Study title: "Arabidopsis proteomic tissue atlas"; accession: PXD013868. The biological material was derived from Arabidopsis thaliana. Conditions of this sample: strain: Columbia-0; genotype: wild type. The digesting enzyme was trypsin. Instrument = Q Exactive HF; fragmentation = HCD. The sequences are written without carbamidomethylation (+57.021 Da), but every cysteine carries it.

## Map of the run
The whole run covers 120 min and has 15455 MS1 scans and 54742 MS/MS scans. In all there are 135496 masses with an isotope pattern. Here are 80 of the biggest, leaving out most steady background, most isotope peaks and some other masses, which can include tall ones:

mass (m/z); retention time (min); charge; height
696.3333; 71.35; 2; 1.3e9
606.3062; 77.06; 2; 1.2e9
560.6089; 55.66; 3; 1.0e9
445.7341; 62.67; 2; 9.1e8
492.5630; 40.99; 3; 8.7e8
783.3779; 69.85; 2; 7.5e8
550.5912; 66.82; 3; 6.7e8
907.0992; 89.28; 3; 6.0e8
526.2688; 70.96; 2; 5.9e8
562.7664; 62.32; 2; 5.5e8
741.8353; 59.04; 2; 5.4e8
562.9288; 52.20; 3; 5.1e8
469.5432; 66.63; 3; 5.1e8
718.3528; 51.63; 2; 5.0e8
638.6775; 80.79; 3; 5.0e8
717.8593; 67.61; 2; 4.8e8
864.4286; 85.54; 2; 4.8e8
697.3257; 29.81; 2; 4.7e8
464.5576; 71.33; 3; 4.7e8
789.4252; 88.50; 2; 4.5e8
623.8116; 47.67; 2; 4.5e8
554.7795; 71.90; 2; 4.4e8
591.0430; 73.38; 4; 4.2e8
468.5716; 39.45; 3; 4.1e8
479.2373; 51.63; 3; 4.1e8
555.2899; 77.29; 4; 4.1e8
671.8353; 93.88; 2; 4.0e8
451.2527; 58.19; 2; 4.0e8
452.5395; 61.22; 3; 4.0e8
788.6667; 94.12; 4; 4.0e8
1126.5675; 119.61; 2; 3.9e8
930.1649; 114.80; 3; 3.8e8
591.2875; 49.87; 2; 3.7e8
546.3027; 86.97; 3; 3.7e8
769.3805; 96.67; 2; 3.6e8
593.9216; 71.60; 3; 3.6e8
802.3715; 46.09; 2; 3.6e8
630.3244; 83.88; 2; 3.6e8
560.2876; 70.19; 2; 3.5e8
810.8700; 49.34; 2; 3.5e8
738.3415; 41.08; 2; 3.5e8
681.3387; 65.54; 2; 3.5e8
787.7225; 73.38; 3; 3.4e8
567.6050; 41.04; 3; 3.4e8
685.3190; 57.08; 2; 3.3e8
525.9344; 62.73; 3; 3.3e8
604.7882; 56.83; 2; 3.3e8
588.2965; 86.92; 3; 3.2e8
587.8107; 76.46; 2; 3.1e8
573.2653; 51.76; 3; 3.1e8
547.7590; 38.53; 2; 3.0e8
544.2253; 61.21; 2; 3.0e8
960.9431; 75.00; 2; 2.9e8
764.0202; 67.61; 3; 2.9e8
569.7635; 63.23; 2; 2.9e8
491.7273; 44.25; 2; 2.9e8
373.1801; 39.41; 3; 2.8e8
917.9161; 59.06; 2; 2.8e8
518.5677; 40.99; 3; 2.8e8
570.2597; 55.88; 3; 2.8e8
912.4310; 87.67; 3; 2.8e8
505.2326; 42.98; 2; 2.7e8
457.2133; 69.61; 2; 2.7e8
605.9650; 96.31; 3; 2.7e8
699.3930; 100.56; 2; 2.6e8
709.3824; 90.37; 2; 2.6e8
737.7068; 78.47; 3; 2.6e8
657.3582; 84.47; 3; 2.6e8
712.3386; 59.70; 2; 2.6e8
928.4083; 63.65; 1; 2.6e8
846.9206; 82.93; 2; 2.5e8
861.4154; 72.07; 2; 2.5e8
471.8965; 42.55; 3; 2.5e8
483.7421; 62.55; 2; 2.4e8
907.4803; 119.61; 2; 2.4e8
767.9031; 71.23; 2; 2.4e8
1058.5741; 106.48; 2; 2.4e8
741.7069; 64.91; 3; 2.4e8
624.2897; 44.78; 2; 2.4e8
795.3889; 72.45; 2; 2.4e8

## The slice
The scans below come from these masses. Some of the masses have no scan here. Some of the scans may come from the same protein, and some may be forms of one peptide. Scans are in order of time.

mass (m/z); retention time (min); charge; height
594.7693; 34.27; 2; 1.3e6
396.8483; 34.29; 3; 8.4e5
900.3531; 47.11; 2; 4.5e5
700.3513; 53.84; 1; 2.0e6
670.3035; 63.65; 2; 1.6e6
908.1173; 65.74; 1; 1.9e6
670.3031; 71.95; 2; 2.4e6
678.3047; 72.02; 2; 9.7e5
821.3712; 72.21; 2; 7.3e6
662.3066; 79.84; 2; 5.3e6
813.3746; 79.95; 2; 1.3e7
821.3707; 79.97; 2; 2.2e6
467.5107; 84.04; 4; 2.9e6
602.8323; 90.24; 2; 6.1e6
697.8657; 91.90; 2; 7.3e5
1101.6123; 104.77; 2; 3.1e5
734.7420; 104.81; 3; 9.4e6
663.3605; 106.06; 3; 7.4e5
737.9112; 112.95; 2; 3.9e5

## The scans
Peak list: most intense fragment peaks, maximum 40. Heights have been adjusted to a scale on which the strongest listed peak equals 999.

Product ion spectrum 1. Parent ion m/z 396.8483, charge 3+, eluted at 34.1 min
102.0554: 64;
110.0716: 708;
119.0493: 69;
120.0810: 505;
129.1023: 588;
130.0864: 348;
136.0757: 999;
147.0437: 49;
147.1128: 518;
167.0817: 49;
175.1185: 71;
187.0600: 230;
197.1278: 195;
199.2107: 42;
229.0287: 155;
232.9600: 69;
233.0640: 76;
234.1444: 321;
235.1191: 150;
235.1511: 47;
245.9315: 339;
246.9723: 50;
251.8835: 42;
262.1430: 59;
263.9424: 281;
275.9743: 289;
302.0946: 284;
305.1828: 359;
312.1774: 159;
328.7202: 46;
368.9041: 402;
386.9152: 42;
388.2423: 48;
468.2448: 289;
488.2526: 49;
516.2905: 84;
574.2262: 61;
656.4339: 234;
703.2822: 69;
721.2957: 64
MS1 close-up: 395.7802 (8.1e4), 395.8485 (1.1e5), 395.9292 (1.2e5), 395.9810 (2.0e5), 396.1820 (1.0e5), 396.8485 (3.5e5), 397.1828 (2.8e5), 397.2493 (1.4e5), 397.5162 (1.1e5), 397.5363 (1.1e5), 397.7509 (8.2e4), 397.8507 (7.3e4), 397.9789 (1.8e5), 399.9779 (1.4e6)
Ions assigned:
147.1128: y1
234.1444: y2
305.1828: y3
468.2448: y4
574.2262: b5
721.2957: b6
129.1023: y1-H2O
130.0864: y1-NH3
703.2822: b6-H2O
110.0716: H immonium
120.0810: F immonium
136.0757: Y immonium
Top hit: YDHGTFYASK 0.99

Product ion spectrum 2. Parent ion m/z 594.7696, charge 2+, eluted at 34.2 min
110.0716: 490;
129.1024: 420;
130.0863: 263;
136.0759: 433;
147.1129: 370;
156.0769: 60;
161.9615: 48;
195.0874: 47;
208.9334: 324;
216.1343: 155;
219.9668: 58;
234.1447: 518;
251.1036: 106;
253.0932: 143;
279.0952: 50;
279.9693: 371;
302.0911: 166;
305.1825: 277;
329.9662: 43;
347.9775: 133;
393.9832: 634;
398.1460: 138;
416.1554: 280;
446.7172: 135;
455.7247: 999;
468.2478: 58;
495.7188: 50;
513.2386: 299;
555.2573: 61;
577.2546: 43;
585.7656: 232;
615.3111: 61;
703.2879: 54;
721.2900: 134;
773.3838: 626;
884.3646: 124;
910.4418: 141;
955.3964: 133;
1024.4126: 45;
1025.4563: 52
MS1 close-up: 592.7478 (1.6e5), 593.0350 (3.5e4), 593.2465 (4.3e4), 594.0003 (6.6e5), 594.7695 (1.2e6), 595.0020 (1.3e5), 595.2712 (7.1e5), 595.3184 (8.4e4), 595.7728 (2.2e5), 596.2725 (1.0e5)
The same neutral mass as scan 1, in a different charge state and at about the same time. Shared peaks include that scan's b6, y1, y2, y3 and y4.
Ions assigned:
147.1129: y1
234.1447: y2
305.1825: y3
468.2478: y4
615.3111: y5
773.3838: y7
910.4418: y8
455.7247: y8++
513.2386: y9++
279.0952: b2
416.1554: b3
721.2900: b6
884.3646: b7
955.3964: b8
129.1024: y1-H2O
130.0863: y1-NH3
216.1343: y2-H2O
446.7172: y8-H2O++
398.1460: b3-H2O
703.2879: b6-H2O
1024.4126: b9-H2O
251.1036: a2
585.7656: precursor-H2O++
195.0874: int(HG)
253.0932: int(DH)
110.0716: H immonium
136.0759: Y immonium
Top hit: YDHGTFYASK 0.99

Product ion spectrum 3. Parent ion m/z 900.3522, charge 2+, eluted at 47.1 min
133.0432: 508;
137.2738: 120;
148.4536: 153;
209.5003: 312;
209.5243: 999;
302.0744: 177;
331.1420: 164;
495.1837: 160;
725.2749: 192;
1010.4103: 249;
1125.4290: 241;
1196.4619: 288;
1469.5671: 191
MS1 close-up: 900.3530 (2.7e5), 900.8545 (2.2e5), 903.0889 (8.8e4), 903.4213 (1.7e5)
Ions assigned:
495.1837: y3
725.2749: y5
1010.4103: y8
1125.4290: y9
1196.4619: y10
1469.5671: y13
331.1420: b3
133.0432: C(cam) immonium
Top hit: GLCSGEADGDLETCCR 0.90

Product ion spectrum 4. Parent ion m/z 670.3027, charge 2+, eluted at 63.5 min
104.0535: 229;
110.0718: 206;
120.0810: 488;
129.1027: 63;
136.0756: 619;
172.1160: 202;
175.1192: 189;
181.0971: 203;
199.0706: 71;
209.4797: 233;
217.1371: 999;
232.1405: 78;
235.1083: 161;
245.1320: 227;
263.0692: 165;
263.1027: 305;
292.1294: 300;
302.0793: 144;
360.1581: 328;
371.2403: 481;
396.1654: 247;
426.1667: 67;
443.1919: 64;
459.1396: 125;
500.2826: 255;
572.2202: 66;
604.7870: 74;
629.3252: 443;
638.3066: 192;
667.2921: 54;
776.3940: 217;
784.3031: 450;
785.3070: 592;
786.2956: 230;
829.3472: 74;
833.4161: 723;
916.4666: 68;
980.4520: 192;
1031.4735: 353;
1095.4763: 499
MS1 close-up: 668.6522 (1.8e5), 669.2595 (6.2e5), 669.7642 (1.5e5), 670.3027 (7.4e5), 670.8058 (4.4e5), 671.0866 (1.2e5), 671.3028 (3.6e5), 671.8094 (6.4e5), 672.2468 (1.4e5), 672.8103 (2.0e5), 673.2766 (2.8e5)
Ions assigned:
175.1192: y1
371.2403: y3
500.2826: y4
629.3252: y5
776.3940: y6
833.4161: y7
980.4520: y8
1095.4763: y9
604.7870: y10++
245.1320: b2
360.1581: b3
1031.4735: y9-CH4SO
217.1371: a2
638.3066: precursor-CH4SO++
263.0692: int(DM(ox))
104.0535: M immonium
120.0810: F immonium
Top hit: MLDM(ox)GFEEPVR 0.99

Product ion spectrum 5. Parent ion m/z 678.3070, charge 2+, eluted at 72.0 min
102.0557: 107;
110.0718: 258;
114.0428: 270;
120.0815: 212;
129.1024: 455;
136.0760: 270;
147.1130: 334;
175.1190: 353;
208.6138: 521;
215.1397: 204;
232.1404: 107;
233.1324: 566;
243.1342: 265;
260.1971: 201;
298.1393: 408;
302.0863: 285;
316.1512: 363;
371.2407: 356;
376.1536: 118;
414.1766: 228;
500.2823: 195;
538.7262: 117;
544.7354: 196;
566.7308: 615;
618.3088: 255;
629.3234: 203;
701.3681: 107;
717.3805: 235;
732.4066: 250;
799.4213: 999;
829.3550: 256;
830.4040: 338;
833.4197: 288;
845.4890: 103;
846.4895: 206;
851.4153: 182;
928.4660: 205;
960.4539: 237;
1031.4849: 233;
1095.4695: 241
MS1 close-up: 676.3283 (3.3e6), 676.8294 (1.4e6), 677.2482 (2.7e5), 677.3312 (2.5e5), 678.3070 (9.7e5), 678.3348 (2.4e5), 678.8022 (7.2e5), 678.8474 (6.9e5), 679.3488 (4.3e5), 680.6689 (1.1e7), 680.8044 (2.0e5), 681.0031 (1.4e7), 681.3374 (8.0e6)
Against scan 4, this peptide measures about 16.01 Da heavier. Recurring here: scan 4's y1, y3, y4, y5, y7 and y9.
Ions assigned:
175.1190: y1
371.2407: y3
500.2823: y4
629.3234: y5
833.4197: y7
1095.4695: y9
376.1536: b3
1031.4849: y9-CH4SO
233.1324: a2
102.0557: E immonium
120.0815: F immonium
Top hit: M(ox)LDM(ox)GFEEPVR 0.90

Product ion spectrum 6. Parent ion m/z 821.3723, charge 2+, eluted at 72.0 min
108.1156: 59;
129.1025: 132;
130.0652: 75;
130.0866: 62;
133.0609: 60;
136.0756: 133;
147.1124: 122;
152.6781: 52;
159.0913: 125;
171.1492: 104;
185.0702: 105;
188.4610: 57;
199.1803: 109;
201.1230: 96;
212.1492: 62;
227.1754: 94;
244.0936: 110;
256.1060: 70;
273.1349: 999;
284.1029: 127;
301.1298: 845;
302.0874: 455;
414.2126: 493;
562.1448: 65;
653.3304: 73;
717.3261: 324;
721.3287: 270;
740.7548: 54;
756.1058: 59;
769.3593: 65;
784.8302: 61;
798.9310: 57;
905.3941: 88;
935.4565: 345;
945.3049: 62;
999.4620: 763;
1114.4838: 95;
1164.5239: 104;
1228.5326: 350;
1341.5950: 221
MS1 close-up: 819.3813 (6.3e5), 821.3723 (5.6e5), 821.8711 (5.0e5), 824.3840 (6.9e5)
Ions assigned:
147.1124: y1
717.3261: y5
999.4620: y8
1114.4838: y9
1228.5326: y10
1341.5950: y11
301.1298: b2
414.2126: b3
129.1025: y1-H2O
130.0866: y1-NH3
653.3304: y5-CH4SO
935.4565: y8-CH4SO
1164.5239: y10-CH4SO
284.1029: b2-NH3
273.1349: a2
136.0756: Y immonium
159.0913: W immonium
Top hit: NWLNDPNAPM(ox)YYK 0.99

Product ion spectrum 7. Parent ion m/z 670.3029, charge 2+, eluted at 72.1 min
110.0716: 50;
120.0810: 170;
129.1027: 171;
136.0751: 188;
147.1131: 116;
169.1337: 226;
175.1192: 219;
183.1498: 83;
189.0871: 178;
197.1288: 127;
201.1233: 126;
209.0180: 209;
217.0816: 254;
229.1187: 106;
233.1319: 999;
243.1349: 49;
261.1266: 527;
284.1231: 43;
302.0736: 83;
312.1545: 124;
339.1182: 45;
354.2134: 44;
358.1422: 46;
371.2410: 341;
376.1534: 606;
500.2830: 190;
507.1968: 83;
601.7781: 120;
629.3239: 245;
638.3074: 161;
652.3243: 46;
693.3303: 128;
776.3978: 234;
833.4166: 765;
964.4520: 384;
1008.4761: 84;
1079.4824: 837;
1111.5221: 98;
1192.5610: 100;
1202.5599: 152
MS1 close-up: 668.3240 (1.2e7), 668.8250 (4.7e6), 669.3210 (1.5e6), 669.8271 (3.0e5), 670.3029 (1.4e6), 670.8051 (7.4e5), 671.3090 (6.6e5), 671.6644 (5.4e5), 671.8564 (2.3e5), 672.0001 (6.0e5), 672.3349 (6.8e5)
The same precursor as scan 4, but 9 min later. A modification may sit on another residue here, which would move the fragments between the two sites. Recurring here: that scan's y1, y3, y4, y5, y6 and y7.
Ions assigned:
175.1192: y1
371.2410: y3
500.2830: y4
629.3239: y5
776.3978: y6
833.4166: y7
964.4520: y8
1079.4824: y9
1192.5610: y10
261.1266: b2
376.1534: b3
507.1968: b4
354.2134: y3-NH3
197.1288: b2-CH4SO
312.1545: b3-CH4SO
358.1422: b3-H2O
233.1319: a2
638.3074: precursor-CH4SO++
201.1233: int(LD-CO)
229.1187: int(LD)
120.0810: F immonium
Top hit: M(ox)LDMGFEEPVR 0.99

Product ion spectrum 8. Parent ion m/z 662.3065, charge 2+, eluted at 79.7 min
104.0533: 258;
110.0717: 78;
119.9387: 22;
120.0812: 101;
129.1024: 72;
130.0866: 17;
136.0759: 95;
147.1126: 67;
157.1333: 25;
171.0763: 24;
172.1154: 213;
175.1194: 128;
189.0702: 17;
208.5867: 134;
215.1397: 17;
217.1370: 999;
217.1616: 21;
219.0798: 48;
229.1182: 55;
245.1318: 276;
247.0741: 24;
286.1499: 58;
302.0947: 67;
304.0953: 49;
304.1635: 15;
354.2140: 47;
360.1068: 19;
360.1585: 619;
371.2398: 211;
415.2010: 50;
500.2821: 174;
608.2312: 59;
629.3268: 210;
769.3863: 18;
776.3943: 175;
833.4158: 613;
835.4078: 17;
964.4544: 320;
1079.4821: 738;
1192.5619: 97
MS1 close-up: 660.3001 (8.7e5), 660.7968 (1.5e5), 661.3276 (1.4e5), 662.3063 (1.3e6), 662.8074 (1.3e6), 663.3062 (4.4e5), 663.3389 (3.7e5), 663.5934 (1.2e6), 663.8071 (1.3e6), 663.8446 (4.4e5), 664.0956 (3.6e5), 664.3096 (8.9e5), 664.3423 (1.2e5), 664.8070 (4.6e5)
Against scan 4, the neutral mass is about 15.99 Da lighter. Shared peaks include that scan's b2, b3, y1, y3, y4, y5, y6 and y7. Moved by the same mass: scan 4's y8 to 964.4544, y9 to 1079.4821.
Ions assigned:
175.1194: y1
371.2398: y3
500.2821: y4
629.3268: y5
776.3943: y6
833.4158: y7
964.4544: y8
1079.4821: y9
1192.5619: y10
245.1318: b2
360.1585: b3
354.2140: y3-NH3
217.1370: a2
189.0702: int(MG)
219.0798: int(DM-CO)
229.1182: int(LD)
247.0741: int(DM)
304.0953: int(DMG)
104.0533: M immonium
120.0812: F immonium
Top hit: MLDMGFEEPVR 0.99

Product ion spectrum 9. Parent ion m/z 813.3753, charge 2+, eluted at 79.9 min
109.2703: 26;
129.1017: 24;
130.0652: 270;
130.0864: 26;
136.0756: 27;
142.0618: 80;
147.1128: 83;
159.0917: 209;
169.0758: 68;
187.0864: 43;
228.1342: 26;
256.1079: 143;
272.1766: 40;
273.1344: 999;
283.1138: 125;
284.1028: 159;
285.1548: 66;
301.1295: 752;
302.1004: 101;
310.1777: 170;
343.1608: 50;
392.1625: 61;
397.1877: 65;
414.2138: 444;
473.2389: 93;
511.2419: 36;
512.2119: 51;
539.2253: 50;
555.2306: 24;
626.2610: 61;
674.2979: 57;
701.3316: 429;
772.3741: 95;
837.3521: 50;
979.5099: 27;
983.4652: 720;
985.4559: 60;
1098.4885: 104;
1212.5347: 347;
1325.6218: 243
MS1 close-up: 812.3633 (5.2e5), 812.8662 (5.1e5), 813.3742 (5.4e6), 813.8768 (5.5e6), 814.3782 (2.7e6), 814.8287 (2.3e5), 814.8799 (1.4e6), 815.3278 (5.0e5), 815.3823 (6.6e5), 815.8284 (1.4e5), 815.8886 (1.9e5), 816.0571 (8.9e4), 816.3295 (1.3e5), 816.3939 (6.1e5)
Against scan 6, this peptide measures about 15.99 Da lighter. Shared peaks include scan 6's b2, b3 and y1. Shifted by that mass: that scan's y5 to 701.3316, y8 to 983.4652, y9 to 1098.4885, y10 to 1212.5347, y11 to 1325.6218.
Ions assigned:
147.1128: y1
310.1777: y2
473.2389: y3
701.3316: y5
772.3741: y6
983.4652: y8
1098.4885: y9
1212.5347: y10
1325.6218: y11
301.1295: b2
414.2138: b3
129.1017: y1-H2O
130.0864: y1-NH3
284.1028: b2-NH3
397.1877: b3-NH3
626.2610: b5-NH3
837.3521: b7-NH3
273.1344: a2
228.1342: int(LN)
343.1608: int(LND)
392.1625: int(PMY)
555.2306: int(PMYY)
674.2979: int(PNAPMY)
136.0756: Y immonium
159.0917: W immonium
Top hit: NWLNDPNAPMYYK 0.99

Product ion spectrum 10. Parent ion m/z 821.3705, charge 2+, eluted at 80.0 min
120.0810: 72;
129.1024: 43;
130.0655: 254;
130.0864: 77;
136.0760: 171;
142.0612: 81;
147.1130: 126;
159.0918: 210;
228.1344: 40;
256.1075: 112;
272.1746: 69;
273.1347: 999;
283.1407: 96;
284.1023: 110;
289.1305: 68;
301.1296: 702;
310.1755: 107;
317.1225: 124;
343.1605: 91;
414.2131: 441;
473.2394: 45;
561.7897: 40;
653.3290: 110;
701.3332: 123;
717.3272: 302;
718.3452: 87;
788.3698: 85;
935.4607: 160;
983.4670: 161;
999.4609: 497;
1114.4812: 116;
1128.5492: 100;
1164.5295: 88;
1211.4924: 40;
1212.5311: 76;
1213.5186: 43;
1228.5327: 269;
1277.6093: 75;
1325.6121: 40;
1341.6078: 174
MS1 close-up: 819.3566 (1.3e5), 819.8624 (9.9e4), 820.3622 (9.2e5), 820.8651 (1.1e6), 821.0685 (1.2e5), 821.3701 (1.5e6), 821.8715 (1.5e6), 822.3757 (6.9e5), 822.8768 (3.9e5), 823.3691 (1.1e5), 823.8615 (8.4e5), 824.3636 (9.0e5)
Same precursor as scan 6, but 8 min later. The peaks in common include scan 6's b2, b3, y1, y5, y8, y9, y10 and y11.
Ions assigned:
147.1130: y1
310.1755: y2
473.2394: y3
717.3272: y5
788.3698: y6
999.4609: y8
1114.4812: y9
1228.5327: y10
1341.6078: y11
301.1296: b2
414.2131: b3
129.1024: y1-H2O
130.0864: y1-NH3
653.3290: y5-CH4SO
935.4607: y8-CH4SO
1164.5295: y10-CH4SO
1211.4924: y10-NH3
1277.6093: y11-CH4SO
284.1023: b2-NH3
273.1347: a2
228.1344: int(LN)
283.1407: int(PNA)
343.1605: int(LND)
136.0760: Y immonium
159.0918: W immonium
Top hit: NWLNDPNAPM(ox)YYK 0.99

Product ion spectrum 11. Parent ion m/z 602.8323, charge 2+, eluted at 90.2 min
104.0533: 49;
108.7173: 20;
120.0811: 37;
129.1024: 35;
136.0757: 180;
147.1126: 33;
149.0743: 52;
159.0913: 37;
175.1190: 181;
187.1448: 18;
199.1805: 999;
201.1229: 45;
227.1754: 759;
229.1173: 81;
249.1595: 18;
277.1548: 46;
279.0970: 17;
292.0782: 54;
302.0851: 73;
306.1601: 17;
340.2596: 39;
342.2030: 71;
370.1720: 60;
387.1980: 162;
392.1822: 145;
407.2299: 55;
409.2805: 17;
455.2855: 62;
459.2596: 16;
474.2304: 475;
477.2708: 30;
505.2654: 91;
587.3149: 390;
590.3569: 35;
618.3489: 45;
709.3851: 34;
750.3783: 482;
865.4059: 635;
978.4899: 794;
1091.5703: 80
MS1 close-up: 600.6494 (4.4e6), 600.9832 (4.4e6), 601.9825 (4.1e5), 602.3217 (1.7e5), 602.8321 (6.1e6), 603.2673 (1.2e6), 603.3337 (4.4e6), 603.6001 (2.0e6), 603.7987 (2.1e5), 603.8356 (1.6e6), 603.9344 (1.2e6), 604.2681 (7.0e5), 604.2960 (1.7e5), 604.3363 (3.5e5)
Ions assigned:
175.1190: y1
387.1980: y3
474.2304: y4
587.3149: y5
750.3783: y6
865.4059: y7
978.4899: y8
1091.5703: y9
227.1754: b2
340.2596: b3
455.2855: b4
618.3489: b5
370.1720: y3-NH3
199.1805: a2
590.3569: a5
201.1229: int(LS)
229.1173: int(LD)
249.1595: int(YL-CO)
277.1548: int(YL)
279.0970: int(DY)
342.2030: int(LLD)
392.1822: int(LDY)
505.2654: int(LLDY)
136.0757: Y immonium
Top hit: LLLDYLSPDR 0.99

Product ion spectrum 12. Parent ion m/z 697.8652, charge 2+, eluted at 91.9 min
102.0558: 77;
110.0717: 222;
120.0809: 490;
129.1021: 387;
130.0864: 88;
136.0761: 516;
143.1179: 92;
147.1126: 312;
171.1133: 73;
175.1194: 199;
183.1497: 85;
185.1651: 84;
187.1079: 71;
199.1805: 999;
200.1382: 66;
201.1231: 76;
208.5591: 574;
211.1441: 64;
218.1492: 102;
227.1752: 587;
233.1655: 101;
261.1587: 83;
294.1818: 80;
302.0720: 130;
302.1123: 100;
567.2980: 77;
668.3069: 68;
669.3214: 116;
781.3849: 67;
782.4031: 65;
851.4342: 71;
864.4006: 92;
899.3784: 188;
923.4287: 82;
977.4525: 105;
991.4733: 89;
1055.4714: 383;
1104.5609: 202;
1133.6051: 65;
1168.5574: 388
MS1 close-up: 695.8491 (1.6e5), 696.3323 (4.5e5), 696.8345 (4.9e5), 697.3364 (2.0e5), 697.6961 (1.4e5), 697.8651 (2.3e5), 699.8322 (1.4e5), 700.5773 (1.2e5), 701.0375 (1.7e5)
Ions assigned:
147.1126: y1
294.1818: y2
669.3214: y5
899.3784: y7
1055.4714: y9
1168.5574: y10
227.1752: b2
129.1021: y1-H2O
130.0864: y1-NH3
991.4733: y9-CH4SO
1104.5609: y10-CH4SO
199.1805: a2
143.1179: int(LG-CO)
171.1133: int(LG)
233.1655: int(IF-CO)
261.1587: int(IF)
120.0809: F immonium
Top hit: IILGVDDM(ox)DIFK 0.50; LILGVDDM(ox)DIFK 0.50
The I/L forms fit the peaks equally well.

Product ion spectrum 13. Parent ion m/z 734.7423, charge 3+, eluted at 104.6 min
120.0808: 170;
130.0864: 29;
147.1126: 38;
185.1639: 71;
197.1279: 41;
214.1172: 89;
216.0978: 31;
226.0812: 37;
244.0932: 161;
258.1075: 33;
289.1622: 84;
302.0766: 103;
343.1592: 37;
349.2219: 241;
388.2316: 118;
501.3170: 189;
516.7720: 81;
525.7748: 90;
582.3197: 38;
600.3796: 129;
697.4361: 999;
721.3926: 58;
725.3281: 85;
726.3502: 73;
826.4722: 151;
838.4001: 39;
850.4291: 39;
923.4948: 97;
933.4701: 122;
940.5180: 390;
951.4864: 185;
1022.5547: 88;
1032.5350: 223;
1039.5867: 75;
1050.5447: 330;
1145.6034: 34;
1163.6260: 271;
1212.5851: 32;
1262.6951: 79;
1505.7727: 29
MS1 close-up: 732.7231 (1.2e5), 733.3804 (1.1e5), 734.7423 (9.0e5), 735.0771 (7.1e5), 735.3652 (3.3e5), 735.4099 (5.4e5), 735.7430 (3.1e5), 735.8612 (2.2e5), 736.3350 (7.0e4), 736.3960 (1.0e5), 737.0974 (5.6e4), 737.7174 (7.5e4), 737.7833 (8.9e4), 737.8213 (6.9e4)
Ions assigned:
289.1622: y2
388.2316: y3
501.3170: y4
600.3796: y5
697.4361: y6
349.2219: y6++
826.4722: y7
940.5180: y8
1039.5867: y9
721.3926: b6
850.4291: b7
951.4864: b8
1050.5447: b9
525.7748: b9++
1163.6260: b10
582.3197: b10++
1262.6951: b11
1505.7727: b13
923.4948: y8-NH3
1022.5547: y9-NH3
933.4701: b8-H2O
1032.5350: b9-H2O
516.7720: b9-H2O++
1145.6034: b10-H2O
197.1279: int(PV)
214.1172: int(VN)
216.0978: int(NE-CO)
226.0812: int(NE-H2O)
244.0932: int(NE)
343.1592: int(VNE)
Top hit: ELLDHLETVLVNEPVIVNR 0.99

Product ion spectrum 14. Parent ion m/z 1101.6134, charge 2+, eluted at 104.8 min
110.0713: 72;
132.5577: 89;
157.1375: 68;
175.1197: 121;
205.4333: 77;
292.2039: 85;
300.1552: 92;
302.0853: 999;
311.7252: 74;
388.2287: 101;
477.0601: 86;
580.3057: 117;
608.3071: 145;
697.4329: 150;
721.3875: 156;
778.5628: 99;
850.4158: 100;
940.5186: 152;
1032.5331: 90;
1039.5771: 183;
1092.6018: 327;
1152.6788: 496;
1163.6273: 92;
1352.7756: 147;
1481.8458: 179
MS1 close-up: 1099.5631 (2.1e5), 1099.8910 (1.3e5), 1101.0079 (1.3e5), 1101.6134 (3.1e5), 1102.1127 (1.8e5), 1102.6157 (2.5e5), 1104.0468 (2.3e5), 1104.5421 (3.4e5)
The same neutral mass as scan 13, in a different charge state and at about the same time. Shared peaks include scan 13's b6, b7, b10, y3, y6, y8 and y9.
Ions assigned:
175.1197: y1
388.2287: y3
697.4329: y6
940.5186: y8
1039.5771: y9
1152.6788: y10
1352.7756: y12
1481.8458: y13
608.3071: b5
721.3875: b6
850.4158: b7
1163.6273: b10
1032.5331: b9-H2O
580.3057: a5
1092.6018: precursor-H2O++
110.0713: H immonium
Top hit: ELLDHLETVLVNEPVIVNR 0.99

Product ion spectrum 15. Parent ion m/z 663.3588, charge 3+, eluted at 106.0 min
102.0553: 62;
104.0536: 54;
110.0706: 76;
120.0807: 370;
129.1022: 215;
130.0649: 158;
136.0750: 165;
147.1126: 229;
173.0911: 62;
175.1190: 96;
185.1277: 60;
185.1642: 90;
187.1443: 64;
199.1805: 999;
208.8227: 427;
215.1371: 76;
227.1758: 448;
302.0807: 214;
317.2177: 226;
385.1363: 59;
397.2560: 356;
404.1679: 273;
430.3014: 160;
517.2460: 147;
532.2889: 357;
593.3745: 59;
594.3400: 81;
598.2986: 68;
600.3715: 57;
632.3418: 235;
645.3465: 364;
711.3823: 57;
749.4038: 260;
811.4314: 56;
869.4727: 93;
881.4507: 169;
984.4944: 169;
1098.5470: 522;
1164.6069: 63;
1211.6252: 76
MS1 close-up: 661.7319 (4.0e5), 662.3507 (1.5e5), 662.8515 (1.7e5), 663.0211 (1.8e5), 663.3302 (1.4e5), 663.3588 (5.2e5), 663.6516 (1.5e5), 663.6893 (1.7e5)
Ions assigned:
147.1126: y1
317.2177: y3
632.3418: y6
1164.6069: y10
881.4507: y15++
227.1758: b2
711.3823: b6
129.1022: y1-H2O
199.1805: a2
102.0553: E immonium
104.0536: M immonium
110.0706: H immonium
120.0807: F immonium
136.0750: Y immonium
Top hit: ILAFEHLLQQYPSMLGK 0.90

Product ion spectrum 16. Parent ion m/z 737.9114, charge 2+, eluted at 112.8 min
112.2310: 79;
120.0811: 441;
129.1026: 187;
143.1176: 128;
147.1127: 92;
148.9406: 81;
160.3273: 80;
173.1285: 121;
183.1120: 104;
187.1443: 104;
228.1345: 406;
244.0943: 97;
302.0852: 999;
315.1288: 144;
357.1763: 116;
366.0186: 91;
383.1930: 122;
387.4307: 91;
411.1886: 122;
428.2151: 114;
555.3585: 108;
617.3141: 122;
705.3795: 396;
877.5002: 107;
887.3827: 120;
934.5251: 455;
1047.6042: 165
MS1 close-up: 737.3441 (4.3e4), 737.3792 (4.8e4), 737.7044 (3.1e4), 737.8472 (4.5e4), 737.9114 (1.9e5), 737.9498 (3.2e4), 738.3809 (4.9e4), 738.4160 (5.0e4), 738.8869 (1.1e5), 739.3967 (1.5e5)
Ions assigned:
147.1127: y1
877.5002: y7
934.5251: y8
1047.6042: y9
228.1345: b2
357.1763: b3
428.2151: b4
129.1026: y1-H2O
411.1886: b4-NH3
315.1288: int(NEA)
120.0811: F immonium
Top hit: LNEALGFLVELEK 0.99

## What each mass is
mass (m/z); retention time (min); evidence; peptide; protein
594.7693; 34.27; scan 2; YDHGTFYASK; CWINV6
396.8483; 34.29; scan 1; YDHGTFYASK; CWINV6
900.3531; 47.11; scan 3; GLCSGEADGDLETCCR; GC6
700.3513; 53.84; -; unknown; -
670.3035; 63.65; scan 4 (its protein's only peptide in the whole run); MLDM(ox)GFEEPVR; RH5 (rests on one peptide)
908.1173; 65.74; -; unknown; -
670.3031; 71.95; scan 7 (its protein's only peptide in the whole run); M(ox)LDMGFEEPVR; RH5 (rests on one peptide)
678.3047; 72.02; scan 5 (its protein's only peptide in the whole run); M(ox)LDM(ox)GFEEPVR; RH5 (rests on one peptide)
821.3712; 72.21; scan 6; NWLNDPNAPM(ox)YYK; CWINV6
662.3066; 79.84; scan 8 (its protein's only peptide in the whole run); MLDMGFEEPVR; RH5 (rests on one peptide)
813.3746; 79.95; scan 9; NWLNDPNAPMYYK; CWINV6
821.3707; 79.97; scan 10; NWLNDPNAPM(ox)YYK; CWINV6
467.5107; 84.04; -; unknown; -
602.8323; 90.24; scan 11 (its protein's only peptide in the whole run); LLLDYLSPDR; Ypt/Rab-GAP domain of gyp1p superfamily protein (Q9SVN9) (rests on one peptide)
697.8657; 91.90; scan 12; IILGVDDM(ox)DIFK (I or L uncertain); TPS10 (or a close relative)
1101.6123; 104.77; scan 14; ELLDHLETVLVNEPVIVNR; TPS10
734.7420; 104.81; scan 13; ELLDHLETVLVNEPVIVNR; TPS10
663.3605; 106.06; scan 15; ILAFEHLLQQYPSMLGK; TPS10
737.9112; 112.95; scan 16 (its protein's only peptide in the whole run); LNEALGFLVELEK; At1g01970 (rests on one peptide)

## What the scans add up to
- Scans 1, 2, 6, 9 and 10: 2 peptides of Beta-fructofuranosidase, insoluble isoenzyme CWINV6 (CWINV6, Q8W4S6). These scans cover residues 27-39 and 279-288 of its 550 residues.
- Scans 12, 13, 14 and 15: 3 peptides of Probable alpha,alpha-trehalose-phosphate synthase [UDP-forming] 10 (TPS10, O80738). These scans cover residues 336-347, 353-369 and 726-744 of its 861 residues. 1 of the peptides could also come from a close relative.